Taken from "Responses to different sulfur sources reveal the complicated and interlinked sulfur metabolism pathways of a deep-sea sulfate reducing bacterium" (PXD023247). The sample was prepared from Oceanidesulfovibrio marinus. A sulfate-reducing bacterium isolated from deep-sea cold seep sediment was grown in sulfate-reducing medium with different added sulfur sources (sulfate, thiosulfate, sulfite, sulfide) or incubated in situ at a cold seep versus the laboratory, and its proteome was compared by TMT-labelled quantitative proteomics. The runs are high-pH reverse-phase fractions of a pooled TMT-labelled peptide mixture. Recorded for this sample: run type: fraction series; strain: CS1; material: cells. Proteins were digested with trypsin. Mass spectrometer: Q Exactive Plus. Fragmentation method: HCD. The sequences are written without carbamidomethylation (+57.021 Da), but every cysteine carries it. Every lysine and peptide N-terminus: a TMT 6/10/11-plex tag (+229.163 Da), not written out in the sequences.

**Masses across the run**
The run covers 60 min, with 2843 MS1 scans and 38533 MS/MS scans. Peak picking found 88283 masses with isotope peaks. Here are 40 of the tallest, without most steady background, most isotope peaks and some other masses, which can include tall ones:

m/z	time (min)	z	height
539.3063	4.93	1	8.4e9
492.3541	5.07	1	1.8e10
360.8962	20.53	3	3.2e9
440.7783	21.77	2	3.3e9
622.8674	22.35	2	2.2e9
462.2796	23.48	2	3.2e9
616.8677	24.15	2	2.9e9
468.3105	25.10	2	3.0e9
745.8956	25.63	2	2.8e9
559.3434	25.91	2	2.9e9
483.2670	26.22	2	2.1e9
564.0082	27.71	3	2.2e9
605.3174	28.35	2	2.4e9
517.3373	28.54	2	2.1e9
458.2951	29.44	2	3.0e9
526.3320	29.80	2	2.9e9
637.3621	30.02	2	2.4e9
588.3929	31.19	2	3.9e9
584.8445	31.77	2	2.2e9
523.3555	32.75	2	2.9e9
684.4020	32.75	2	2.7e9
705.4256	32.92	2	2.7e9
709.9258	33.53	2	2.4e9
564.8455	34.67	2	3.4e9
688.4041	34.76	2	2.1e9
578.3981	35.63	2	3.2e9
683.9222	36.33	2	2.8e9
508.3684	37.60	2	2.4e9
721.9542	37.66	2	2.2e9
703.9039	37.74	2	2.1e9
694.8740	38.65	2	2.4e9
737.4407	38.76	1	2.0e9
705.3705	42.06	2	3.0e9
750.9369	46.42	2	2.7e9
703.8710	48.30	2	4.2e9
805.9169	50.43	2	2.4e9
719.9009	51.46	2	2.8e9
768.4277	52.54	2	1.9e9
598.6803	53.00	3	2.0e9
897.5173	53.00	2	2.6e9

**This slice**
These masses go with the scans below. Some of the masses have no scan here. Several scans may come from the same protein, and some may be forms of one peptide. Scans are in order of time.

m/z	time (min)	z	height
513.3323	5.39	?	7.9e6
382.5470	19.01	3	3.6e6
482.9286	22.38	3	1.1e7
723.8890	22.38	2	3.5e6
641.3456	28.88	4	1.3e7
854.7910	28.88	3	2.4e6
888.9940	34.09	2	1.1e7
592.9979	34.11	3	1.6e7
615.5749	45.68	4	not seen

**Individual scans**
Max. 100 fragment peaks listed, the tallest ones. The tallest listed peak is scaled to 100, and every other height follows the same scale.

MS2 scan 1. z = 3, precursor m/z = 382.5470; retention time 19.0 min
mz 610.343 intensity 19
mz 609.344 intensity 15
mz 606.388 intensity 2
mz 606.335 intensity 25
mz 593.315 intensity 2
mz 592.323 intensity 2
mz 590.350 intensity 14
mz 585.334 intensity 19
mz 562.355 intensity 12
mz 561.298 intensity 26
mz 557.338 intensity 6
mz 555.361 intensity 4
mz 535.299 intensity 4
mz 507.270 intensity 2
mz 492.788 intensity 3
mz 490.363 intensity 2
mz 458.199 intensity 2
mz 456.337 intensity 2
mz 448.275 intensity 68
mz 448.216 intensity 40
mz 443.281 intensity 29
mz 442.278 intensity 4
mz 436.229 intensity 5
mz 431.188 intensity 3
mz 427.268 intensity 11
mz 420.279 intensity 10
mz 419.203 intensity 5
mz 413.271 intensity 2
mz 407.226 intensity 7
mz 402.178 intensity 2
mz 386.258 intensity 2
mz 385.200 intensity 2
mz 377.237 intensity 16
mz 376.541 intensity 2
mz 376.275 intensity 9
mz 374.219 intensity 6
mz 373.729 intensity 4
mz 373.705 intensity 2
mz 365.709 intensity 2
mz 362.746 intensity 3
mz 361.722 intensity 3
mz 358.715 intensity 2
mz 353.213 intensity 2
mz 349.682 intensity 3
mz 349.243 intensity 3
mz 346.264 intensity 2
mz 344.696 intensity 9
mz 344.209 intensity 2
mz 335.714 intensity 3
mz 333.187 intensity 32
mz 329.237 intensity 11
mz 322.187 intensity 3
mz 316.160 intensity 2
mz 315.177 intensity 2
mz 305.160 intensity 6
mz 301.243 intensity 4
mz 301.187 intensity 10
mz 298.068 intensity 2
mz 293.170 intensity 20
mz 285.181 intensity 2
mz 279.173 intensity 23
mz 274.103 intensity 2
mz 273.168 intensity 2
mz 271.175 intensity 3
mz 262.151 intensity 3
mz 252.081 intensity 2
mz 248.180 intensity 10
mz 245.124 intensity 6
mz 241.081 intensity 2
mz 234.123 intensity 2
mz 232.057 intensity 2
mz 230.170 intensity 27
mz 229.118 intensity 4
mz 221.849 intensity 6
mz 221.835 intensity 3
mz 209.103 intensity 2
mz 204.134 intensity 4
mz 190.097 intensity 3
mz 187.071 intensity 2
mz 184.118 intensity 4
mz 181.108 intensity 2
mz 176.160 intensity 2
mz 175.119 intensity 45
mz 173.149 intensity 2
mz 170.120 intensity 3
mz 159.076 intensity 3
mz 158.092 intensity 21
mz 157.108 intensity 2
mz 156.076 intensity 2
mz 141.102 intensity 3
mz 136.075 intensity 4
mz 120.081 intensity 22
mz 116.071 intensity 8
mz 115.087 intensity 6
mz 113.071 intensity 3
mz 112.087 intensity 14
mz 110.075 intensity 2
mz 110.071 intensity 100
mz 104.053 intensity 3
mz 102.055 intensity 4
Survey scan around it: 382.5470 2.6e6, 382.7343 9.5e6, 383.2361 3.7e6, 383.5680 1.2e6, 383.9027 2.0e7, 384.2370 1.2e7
Peak labels: H immonium 110.071, b2 448.275, y1 175.119, y4 448.216, y3 333.187, cleaved tag 230.170, y5 561.298, F immonium 120.081, y1-NH3 158.092, b3²⁺ 293.170, b3 585.334, b1 377.237, R-NH3 immonium 112.087, a2 420.279, b5²⁺ 407.226, a3 557.338, y2-NH3 245.124, int. LD 229.118, y4-NH3 431.188, int. AHL 322.187, a1 349.243, y2 262.151, y6²⁺ 349.682, int. AS 159.076, y3-H2O 315.177, int. AH-CO 181.108, y3-NH3 316.160, y1-H2O 157.108, int. DA 187.071, precursor-H2O³⁺ 376.541, y7²⁺ 385.200, int. DAS 274.103, int. AH 209.103
Interpretation: FAHLDASR (firm, 99%)

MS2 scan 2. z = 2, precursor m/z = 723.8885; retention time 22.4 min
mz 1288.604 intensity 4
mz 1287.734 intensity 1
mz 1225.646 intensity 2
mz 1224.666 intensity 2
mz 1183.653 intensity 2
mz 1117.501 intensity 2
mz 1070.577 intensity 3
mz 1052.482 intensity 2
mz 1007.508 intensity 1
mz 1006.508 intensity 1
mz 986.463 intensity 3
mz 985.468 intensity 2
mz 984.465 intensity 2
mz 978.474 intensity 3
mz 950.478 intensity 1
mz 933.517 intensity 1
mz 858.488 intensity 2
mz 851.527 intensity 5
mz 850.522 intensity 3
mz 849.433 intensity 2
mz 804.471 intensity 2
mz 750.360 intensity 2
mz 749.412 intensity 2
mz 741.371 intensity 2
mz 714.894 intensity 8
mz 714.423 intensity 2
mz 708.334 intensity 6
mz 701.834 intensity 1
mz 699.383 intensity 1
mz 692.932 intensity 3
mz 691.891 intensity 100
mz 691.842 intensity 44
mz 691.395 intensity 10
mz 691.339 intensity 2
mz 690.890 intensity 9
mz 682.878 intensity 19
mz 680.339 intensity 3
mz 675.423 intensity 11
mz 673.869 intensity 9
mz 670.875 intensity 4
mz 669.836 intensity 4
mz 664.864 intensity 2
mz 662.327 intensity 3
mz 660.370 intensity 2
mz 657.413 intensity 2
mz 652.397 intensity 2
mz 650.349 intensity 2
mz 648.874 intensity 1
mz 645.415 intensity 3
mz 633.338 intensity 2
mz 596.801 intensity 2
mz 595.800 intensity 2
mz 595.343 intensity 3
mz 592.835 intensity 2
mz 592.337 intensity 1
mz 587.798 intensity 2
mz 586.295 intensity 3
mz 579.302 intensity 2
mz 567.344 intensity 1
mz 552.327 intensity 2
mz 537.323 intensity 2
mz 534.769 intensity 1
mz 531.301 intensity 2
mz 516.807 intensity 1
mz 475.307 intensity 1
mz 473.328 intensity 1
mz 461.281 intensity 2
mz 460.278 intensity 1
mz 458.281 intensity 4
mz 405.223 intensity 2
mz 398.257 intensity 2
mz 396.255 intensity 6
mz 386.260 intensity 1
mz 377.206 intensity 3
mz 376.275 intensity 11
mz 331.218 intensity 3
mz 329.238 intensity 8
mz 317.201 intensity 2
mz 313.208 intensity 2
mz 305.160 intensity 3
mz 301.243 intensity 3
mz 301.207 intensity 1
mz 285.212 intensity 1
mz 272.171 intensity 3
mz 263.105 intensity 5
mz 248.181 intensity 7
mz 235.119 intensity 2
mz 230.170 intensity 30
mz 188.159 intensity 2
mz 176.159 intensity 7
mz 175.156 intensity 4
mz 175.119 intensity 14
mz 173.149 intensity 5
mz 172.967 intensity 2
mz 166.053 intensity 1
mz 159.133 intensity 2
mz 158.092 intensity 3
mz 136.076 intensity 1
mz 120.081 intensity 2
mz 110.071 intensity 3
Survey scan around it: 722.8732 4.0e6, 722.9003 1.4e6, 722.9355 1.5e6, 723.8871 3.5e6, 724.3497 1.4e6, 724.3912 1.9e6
Peak labels: precursor-CH4SO²⁺ 691.891, cleaved tag 230.170, y1 175.119, y9 1070.577, y2-NH3 305.160, y1-NH3 158.092, H immonium 110.071, b1 377.206, F immonium 120.081, y7 804.471, b4-CH4SO 650.349, b5-CH4SO 749.412, y8 933.517
Interpretation: M[Oxidation]HEAVIQAFR (good, 90%)

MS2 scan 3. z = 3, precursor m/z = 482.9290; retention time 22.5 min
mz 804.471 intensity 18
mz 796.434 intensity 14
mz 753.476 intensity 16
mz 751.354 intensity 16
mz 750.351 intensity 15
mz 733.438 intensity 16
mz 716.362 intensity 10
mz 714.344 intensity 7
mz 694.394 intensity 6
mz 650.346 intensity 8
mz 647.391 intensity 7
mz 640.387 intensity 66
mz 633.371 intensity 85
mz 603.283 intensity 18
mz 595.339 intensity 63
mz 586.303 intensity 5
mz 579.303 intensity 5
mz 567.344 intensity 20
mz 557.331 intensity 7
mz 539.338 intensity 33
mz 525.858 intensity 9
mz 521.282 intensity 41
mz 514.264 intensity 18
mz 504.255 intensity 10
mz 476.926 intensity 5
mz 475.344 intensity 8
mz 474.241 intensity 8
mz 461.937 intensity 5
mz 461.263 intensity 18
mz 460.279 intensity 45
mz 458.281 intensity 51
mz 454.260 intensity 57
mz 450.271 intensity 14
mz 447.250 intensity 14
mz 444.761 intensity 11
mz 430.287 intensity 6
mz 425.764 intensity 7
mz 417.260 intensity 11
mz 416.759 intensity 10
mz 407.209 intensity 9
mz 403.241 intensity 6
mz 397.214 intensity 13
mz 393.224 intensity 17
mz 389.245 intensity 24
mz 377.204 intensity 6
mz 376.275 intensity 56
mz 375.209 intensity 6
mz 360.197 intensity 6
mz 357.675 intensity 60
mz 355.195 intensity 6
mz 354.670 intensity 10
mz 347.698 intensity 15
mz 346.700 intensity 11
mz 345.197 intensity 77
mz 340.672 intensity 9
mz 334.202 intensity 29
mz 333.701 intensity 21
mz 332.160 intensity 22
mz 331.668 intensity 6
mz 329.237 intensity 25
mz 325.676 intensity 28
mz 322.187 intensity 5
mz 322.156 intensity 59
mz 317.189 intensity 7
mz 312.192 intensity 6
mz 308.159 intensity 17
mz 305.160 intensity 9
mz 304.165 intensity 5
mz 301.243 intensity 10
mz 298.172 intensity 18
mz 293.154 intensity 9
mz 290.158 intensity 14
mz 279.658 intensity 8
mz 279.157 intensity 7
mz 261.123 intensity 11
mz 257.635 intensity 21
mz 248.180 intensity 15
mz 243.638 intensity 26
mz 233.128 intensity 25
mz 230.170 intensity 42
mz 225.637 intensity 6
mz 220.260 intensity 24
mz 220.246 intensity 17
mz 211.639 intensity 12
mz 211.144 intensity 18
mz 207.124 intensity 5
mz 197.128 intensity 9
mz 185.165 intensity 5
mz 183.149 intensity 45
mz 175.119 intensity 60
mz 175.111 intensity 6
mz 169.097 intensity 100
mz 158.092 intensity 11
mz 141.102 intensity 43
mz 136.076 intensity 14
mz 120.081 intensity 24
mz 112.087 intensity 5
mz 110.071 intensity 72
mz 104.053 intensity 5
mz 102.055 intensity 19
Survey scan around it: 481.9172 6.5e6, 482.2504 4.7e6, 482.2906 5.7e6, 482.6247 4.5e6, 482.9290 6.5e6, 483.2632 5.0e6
Same neutral mass as scan 2, at another charge and at about the same time. Shared peaks include that scan's b1, y1 and y7.
Peak labels: H immonium 110.071, b4²⁺ 357.675, y1 175.119, b3²⁺ 322.156, cleaved tag 230.170, y4 521.282, F immonium 120.081, b2²⁺ 257.635, E immonium 102.055, b2 514.264, y7 804.471, y3 393.224, y6 733.438, y1-NH3 158.092, y4-NH3 504.255, y2-NH3 305.160, b5²⁺ 407.209, b4-CH4SO 650.346, b4 714.344, b1 377.204, y2 322.187, precursor-H2O³⁺ 476.926, R-NH3 immonium 112.087, M immonium 104.053
Interpretation: M[Oxidation]HEAVIQAFR (firm, 99%)
Probable co-eluting peptide: VMPHFNEANR [z=3] - y3 360.197, b2 460.279, b3 557.331, y5 603.283, b4 694.394, y6 750.351

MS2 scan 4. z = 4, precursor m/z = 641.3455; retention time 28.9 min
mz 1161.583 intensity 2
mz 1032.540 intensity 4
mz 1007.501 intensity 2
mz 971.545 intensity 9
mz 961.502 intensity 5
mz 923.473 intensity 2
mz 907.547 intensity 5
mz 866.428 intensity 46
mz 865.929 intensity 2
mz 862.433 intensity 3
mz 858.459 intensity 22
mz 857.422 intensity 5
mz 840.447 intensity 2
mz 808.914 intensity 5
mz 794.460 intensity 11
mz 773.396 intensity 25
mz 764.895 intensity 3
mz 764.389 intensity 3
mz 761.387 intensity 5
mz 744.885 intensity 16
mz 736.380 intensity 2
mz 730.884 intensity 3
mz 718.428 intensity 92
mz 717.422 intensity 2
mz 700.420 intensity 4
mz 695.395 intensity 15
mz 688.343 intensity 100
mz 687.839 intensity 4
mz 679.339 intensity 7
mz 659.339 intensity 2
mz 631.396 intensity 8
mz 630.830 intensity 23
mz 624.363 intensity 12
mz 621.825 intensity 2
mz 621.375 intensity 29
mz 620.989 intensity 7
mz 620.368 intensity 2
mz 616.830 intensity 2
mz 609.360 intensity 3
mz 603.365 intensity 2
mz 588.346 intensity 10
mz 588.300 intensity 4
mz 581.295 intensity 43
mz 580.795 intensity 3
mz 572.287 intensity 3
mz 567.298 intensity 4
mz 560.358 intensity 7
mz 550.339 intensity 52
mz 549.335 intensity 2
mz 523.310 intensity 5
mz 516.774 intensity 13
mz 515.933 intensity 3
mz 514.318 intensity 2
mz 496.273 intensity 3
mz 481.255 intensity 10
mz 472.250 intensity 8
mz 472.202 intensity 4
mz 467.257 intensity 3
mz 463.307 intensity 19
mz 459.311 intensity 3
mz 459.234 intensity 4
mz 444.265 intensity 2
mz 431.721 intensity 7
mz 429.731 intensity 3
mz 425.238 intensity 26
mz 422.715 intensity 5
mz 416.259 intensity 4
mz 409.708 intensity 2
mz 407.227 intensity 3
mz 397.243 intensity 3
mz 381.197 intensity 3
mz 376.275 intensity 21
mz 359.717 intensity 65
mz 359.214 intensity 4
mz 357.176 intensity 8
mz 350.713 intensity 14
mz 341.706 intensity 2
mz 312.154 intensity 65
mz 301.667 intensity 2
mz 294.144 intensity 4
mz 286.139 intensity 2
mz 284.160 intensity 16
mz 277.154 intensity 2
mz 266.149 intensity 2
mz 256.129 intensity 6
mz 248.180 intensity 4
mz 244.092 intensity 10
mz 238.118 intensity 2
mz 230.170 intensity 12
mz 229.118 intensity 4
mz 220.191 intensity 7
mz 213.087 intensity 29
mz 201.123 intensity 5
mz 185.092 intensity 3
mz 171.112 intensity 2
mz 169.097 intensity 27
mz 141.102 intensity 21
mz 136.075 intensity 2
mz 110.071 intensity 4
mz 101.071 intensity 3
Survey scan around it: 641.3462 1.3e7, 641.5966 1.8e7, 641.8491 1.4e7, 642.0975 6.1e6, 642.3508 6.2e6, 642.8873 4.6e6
Peak labels: b10²⁺ 688.343, y5 718.428, y5²⁺ 359.717, y3 550.339, b14²⁺ 866.428, b8²⁺ 581.295, y4 621.375, int. PA 169.097, b12²⁺ 773.396, b9²⁺ 630.830, y1 376.275, int. PA-CO 141.102, y2 463.307, b11²⁺ 744.885, y5-H2O²⁺ 350.713, b7²⁺ 516.774, cleaved tag 230.170, int. GAD 244.092, b6²⁺ 481.255, b6-H2O²⁺ 472.250, int. DLGA 357.176, b10-H2O²⁺ 679.339, b5²⁺ 431.721, int. PAS 256.129, b5-H2O²⁺ 422.715, b6 961.502, b4 761.387, b13²⁺ 808.914, int. TV 201.123, b14-H2O²⁺ 857.422, H immonium 110.071, b1 359.214, y5-H2O 700.420, b10³⁺ 459.234, b7 1032.540, int. EV 229.118, y6²⁺ 416.259, b12-H2O²⁺ 13C 764.895, b2 496.273, b8-H2O²⁺ 572.287, b12-H2O²⁺ 764.389, b5 862.433, b4²⁺ 381.197, Q immonium 101.071, b12³⁺ 515.933, int. DLG 286.139, int. VA 171.112, b9-H2O²⁺ 621.825, y4-H2O 603.365, b8 1161.583, int. PAS-H2O 238.118
Interpretation: EHQHTVAEVDLGADLPASSK (firm, 99%)

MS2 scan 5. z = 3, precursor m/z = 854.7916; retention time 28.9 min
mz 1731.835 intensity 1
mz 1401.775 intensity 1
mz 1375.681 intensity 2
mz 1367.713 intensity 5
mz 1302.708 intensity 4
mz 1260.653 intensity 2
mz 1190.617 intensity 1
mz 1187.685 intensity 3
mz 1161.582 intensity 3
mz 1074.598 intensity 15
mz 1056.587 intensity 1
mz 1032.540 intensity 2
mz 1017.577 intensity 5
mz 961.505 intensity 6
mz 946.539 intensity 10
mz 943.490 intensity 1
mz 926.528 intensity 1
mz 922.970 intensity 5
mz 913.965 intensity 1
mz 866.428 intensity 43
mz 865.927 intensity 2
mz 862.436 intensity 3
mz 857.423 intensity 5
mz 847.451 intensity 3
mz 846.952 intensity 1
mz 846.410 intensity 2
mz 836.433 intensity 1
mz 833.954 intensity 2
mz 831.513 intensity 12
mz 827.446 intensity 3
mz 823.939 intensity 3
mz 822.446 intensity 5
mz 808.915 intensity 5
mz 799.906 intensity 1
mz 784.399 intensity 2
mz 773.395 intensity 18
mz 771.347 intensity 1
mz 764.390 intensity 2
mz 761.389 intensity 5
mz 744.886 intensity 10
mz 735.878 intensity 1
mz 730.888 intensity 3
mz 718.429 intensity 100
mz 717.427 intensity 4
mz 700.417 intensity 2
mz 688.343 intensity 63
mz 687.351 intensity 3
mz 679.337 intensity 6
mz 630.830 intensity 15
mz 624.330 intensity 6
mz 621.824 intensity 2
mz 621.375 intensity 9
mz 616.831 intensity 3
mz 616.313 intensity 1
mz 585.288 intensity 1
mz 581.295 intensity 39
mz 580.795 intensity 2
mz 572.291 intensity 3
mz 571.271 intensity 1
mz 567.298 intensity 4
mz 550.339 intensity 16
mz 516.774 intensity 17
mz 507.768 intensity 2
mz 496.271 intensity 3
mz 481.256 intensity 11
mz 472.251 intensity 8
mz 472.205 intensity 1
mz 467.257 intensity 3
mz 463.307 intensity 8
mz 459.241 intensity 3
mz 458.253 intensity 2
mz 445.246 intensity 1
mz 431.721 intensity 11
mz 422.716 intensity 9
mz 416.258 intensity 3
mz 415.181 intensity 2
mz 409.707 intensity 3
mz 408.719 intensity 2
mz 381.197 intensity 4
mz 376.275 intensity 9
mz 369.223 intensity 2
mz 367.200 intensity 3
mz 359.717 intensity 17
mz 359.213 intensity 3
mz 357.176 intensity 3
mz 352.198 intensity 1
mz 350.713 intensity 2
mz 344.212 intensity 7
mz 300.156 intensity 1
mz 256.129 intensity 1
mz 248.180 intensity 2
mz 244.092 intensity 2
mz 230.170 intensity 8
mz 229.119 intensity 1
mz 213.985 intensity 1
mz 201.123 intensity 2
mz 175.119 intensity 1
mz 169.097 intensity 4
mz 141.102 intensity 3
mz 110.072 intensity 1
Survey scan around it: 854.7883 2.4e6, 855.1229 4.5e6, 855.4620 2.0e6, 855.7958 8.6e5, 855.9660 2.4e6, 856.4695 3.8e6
Same neutral mass as scan 4, in a different charge state and at about the same time. Shared peaks include scan 4's b14²⁺, y1, y2, y3, y4, y5, y5²⁺ and y6²⁺.
Peak labels: y5 718.429, b10²⁺ 688.343, b14²⁺ 866.428, b8²⁺ 581.295, b12²⁺ 773.395, y5²⁺ 359.717, b7²⁺ 516.774, y3 550.339, b9²⁺ 630.830, y9 1074.598, y6 831.513, b6²⁺ 481.256, b5²⁺ 431.721, b11²⁺ 744.886, y7 946.539, b5-H2O²⁺ 422.716, y4 621.375, y1 376.275, y2 463.307, cleaved tag 230.170, b6-H2O²⁺ 472.251, b10-H2O²⁺ 679.337, b3 624.330, b6 961.505, b14-H2O²⁺ 857.423, b4 761.389, b13²⁺ 808.915, y8 1017.577, b15²⁺ 922.970, int. PA 169.097, y11 1302.708, b4²⁺ 381.197, b8 1161.582, b8-H2O²⁺ 572.291, int. DLGA 357.176, b5 862.436, b1 359.213, int. PA-CO 141.102, b2 496.271, y6²⁺ 416.258, y10 1187.685, b7 1032.540, b12-H2O²⁺ 764.390, b7-H2O²⁺ 507.768, b10 1375.681, b9-H2O²⁺ 621.824, y5-H2O 700.417, y5-H2O²⁺ 350.713, b9 1260.653, int. GAD 244.092, int. AEVD 415.181, int. TV 201.123, b6-H2O 943.490, int. VAE 300.156, H immonium 110.072, b15-H2O²⁺ 913.965, int. EV 229.119, b13-H2O²⁺ 799.906, b11-H2O²⁺ 735.878, y12 1401.775, b14 1731.835, int. PAS 256.129, y9-H2O 1056.587
Interpretation: EHQHTVAEVDLGADLPASSK (firm, 99%)

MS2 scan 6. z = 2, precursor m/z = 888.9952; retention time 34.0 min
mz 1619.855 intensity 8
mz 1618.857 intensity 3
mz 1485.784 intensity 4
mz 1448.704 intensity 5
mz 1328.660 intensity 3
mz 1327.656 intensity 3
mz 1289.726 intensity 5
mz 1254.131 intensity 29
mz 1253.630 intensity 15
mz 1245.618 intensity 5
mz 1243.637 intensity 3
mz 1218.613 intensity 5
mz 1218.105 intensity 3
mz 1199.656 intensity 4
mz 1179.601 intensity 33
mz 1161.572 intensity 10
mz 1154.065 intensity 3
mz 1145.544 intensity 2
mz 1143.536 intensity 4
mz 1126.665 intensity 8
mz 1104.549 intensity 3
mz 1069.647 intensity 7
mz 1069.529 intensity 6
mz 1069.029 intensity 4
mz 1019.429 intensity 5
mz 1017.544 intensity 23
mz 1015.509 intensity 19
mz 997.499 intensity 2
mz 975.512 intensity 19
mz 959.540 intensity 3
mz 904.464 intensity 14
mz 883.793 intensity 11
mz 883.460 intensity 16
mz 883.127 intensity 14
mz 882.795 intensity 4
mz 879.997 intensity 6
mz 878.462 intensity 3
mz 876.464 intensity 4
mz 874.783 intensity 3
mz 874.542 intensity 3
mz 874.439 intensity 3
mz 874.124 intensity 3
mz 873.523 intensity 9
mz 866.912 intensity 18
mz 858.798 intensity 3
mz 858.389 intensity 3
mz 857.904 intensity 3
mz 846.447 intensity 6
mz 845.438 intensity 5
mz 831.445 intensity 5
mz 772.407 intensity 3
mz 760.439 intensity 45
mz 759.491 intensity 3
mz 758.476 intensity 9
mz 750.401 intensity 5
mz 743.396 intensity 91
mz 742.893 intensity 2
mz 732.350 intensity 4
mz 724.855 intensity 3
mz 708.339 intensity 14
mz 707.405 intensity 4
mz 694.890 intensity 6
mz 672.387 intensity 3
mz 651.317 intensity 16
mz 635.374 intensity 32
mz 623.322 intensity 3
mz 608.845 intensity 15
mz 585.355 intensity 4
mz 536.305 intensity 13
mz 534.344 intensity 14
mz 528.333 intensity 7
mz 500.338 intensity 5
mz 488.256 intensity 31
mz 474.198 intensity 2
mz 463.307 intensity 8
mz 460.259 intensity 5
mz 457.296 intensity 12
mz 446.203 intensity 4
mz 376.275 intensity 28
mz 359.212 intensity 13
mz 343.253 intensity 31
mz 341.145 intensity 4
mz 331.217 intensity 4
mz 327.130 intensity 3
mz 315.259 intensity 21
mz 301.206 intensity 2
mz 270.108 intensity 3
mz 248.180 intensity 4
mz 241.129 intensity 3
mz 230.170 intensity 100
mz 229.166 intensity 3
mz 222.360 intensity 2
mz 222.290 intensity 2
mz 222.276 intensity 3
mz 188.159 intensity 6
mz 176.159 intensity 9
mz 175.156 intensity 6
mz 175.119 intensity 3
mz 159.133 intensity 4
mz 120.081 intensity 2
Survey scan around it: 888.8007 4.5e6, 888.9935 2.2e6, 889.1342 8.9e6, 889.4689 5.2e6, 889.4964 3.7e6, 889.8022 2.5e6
Peak labels: cleaved tag 230.170, y5 760.439, b2 488.256, y1 376.275, b7 1017.544, b3 651.317, b4 708.339, y3 534.344, b6 904.464, b1 359.212, y6 873.523, y2 463.307, y9 1126.665, y8 1069.647, y10 1289.726, a2 460.259, a1 331.217, a6 876.464, a3 623.322, b9 1243.637
Interpretation: EEYGPVLPEASK (firm, 99%)
Probable co-eluting peptide: INAGSSSITRPGDGFPGADVCK [z=3] - b2 457.296, b3 528.333, y2 536.305, b4 585.355, y3 635.374, b5 672.387, y4 750.401, b7 846.447, y6 878.462, b8 959.540, y7 975.512, y9 1179.601, y12 1448.704, b13 1485.784

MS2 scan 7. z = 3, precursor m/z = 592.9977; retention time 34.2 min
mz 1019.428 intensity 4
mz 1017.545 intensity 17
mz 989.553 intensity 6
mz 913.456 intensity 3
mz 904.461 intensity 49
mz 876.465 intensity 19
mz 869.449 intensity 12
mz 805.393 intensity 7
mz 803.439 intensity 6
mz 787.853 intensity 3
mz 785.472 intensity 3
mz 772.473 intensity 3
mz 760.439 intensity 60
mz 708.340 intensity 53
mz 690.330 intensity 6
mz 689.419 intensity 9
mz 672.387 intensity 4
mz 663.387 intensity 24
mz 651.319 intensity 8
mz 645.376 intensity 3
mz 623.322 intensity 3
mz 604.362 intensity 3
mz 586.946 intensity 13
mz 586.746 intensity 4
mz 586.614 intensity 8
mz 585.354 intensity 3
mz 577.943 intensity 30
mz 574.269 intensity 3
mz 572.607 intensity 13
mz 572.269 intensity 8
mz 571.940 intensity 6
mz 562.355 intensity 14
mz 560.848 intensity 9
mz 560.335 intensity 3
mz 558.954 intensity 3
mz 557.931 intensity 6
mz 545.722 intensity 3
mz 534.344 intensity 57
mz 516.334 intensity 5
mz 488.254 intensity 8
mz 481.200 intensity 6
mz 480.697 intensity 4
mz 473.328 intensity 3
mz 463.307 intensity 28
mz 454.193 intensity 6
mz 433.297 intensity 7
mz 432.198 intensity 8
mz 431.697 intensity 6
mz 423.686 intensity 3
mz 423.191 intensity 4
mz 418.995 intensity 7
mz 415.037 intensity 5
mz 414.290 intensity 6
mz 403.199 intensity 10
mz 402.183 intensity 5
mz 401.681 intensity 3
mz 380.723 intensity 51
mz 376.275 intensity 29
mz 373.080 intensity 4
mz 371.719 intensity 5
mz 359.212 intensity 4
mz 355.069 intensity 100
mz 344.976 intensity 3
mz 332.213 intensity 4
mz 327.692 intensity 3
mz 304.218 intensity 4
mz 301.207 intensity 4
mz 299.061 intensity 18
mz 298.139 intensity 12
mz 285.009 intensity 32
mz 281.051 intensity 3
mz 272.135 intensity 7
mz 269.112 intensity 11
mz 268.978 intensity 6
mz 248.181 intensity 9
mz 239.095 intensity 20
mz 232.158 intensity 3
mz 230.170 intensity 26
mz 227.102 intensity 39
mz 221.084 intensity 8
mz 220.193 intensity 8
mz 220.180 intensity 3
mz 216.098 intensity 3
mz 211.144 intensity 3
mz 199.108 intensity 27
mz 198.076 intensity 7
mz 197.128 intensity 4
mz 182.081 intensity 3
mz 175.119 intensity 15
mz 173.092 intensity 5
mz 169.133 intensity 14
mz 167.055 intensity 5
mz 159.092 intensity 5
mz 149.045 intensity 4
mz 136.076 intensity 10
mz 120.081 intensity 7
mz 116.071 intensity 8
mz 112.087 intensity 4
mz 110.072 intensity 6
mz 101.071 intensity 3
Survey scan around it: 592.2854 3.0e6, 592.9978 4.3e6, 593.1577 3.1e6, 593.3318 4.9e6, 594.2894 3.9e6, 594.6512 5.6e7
The same neutral mass as scan 6, in a different charge state and at about the same time. Recurring here: scan 6's b3, b4, b6, b7, y1, y2, y3 and y5.
Peak labels: y5 760.439, y3 534.344, b4 708.340, y5²⁺ 380.723, b6 904.461, y1 376.275, y2 463.307, cleaved tag 230.170, y4 663.387, a6 876.465, b7 1017.545, int. PEA 298.139, Y immonium 136.076, b2 488.254, b3 651.319, b5 805.393, a7 989.553, b4-H2O 690.330, y5-H2O²⁺ 371.719, y3-H2O 516.334, b1 359.212, a3 623.322, y2²⁺ 232.158, y4-H2O 645.376
Interpretation: EEYGPVLPEASK (firm, 99%)

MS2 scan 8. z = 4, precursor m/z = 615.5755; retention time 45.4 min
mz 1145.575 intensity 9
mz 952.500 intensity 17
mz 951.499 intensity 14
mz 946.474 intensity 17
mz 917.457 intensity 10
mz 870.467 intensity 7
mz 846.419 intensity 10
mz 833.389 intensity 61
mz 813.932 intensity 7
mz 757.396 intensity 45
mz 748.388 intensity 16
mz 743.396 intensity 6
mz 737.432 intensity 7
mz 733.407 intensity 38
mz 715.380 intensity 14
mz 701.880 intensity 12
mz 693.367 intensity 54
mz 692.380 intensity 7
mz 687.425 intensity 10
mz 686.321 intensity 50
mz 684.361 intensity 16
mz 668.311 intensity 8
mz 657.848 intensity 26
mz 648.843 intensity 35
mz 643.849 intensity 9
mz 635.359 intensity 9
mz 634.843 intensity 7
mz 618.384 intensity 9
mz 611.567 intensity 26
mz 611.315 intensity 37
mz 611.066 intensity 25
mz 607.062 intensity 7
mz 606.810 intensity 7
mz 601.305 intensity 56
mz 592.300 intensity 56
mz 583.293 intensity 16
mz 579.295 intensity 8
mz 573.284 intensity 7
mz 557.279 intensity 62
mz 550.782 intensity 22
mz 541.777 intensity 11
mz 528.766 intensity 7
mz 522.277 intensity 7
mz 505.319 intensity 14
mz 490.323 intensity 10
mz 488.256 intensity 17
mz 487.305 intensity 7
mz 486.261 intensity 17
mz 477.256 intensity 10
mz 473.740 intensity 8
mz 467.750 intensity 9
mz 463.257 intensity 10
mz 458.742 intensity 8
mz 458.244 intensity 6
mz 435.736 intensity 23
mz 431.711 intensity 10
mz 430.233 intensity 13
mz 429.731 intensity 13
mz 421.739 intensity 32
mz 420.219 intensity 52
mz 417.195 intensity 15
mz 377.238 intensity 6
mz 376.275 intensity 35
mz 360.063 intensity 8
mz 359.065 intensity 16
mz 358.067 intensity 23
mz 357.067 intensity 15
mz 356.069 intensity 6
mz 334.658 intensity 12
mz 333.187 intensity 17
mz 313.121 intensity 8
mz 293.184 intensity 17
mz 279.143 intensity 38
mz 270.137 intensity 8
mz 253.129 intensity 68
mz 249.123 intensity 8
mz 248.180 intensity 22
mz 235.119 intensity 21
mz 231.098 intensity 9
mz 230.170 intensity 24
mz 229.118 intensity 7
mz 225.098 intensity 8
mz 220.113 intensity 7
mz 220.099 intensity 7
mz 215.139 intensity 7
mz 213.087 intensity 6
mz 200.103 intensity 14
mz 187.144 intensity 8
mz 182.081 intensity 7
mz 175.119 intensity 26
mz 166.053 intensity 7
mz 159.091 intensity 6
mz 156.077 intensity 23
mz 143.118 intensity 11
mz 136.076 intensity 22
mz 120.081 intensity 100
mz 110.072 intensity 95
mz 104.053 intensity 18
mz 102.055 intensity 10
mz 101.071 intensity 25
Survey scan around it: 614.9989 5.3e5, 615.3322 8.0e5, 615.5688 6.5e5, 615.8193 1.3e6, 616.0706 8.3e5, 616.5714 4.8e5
Peak labels: F immonium 120.081, H immonium 110.072, y5 557.279, y7 833.389, b8-H2O²⁺ 592.300, b8²⁺ 601.305, b10²⁺ 693.367, y4 420.219, y6 686.321, b11²⁺ 757.396, b4 733.407, y5²⁺ 279.143, precursor-NH3⁴⁺ 611.315, b9-H2O²⁺ 648.843, precursor-NH3⁴⁺ 13C 611.567, b9²⁺ 657.848, y1 175.119, Q immonium 101.071, precursor-H2O⁴⁺ 611.066, cleaved tag 230.170, b5²⁺ 435.736, b7²⁺ 550.782, y3 333.187, y8 946.474, b6²⁺ 486.261, b10-H2O²⁺ 684.361, b11-H2O²⁺ 748.388, y7²⁺ 417.195, int. AQ 200.103, y6-H2O²⁺ 334.658, b7-H2O²⁺ 541.777, E immonium 102.055, b6-H2O²⁺ 477.256, b2 490.323, y10 1145.575, int. TE 231.098, b3 618.384, int. TI-CO 187.144, y6-H2O 668.311, int. HS 225.098, y8²⁺ 473.740, y5-H2O²⁺ 270.137, y10²⁺ 573.284, int. TI 215.139, y9-H2O²⁺ 528.766, b12²⁺ 813.932, b5 870.467, int. TE-H2O 213.087, b1 377.238
Interpretation: FLQDHTETIAQIFEHSGTR (good, 90%)

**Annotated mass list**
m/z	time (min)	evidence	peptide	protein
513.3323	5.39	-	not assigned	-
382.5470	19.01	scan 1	FAHLDASR	KAP NTPase domain-containing protein (A0ABX6NCH2)
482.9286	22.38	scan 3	M[Oxidation]HEAVIQAFR	KAP NTPase domain-containing protein (A0ABX6NCH2)
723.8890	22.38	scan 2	M[Oxidation]HEAVIQAFR	KAP NTPase domain-containing protein (A0ABX6NCH2)
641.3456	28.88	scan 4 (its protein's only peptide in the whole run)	EHQHTVAEVDLGADLPASSK	folE2 (rests on one peptide)
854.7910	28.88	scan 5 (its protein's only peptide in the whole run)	EHQHTVAEVDLGADLPASSK	folE2 (rests on one peptide)
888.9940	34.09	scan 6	EEYGPVLPEASK	KAP NTPase domain-containing protein (A0ABX6NCH2)
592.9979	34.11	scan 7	EEYGPVLPEASK	KAP NTPase domain-containing protein (A0ABX6NCH2)
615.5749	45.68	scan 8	FLQDHTETIAQIFEHSGTR	KAP NTPase domain-containing protein (A0ABX6NCH2)

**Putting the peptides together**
- Scans 1, 2, 3, 6, 7 and 8: 4 peptides of KAP NTPase domain-containing protein (E8L03_04875, A0ABX6NCH2). These scans cover residues 1-10, 102-113, 209-227 and 513-520 of its 600 residues.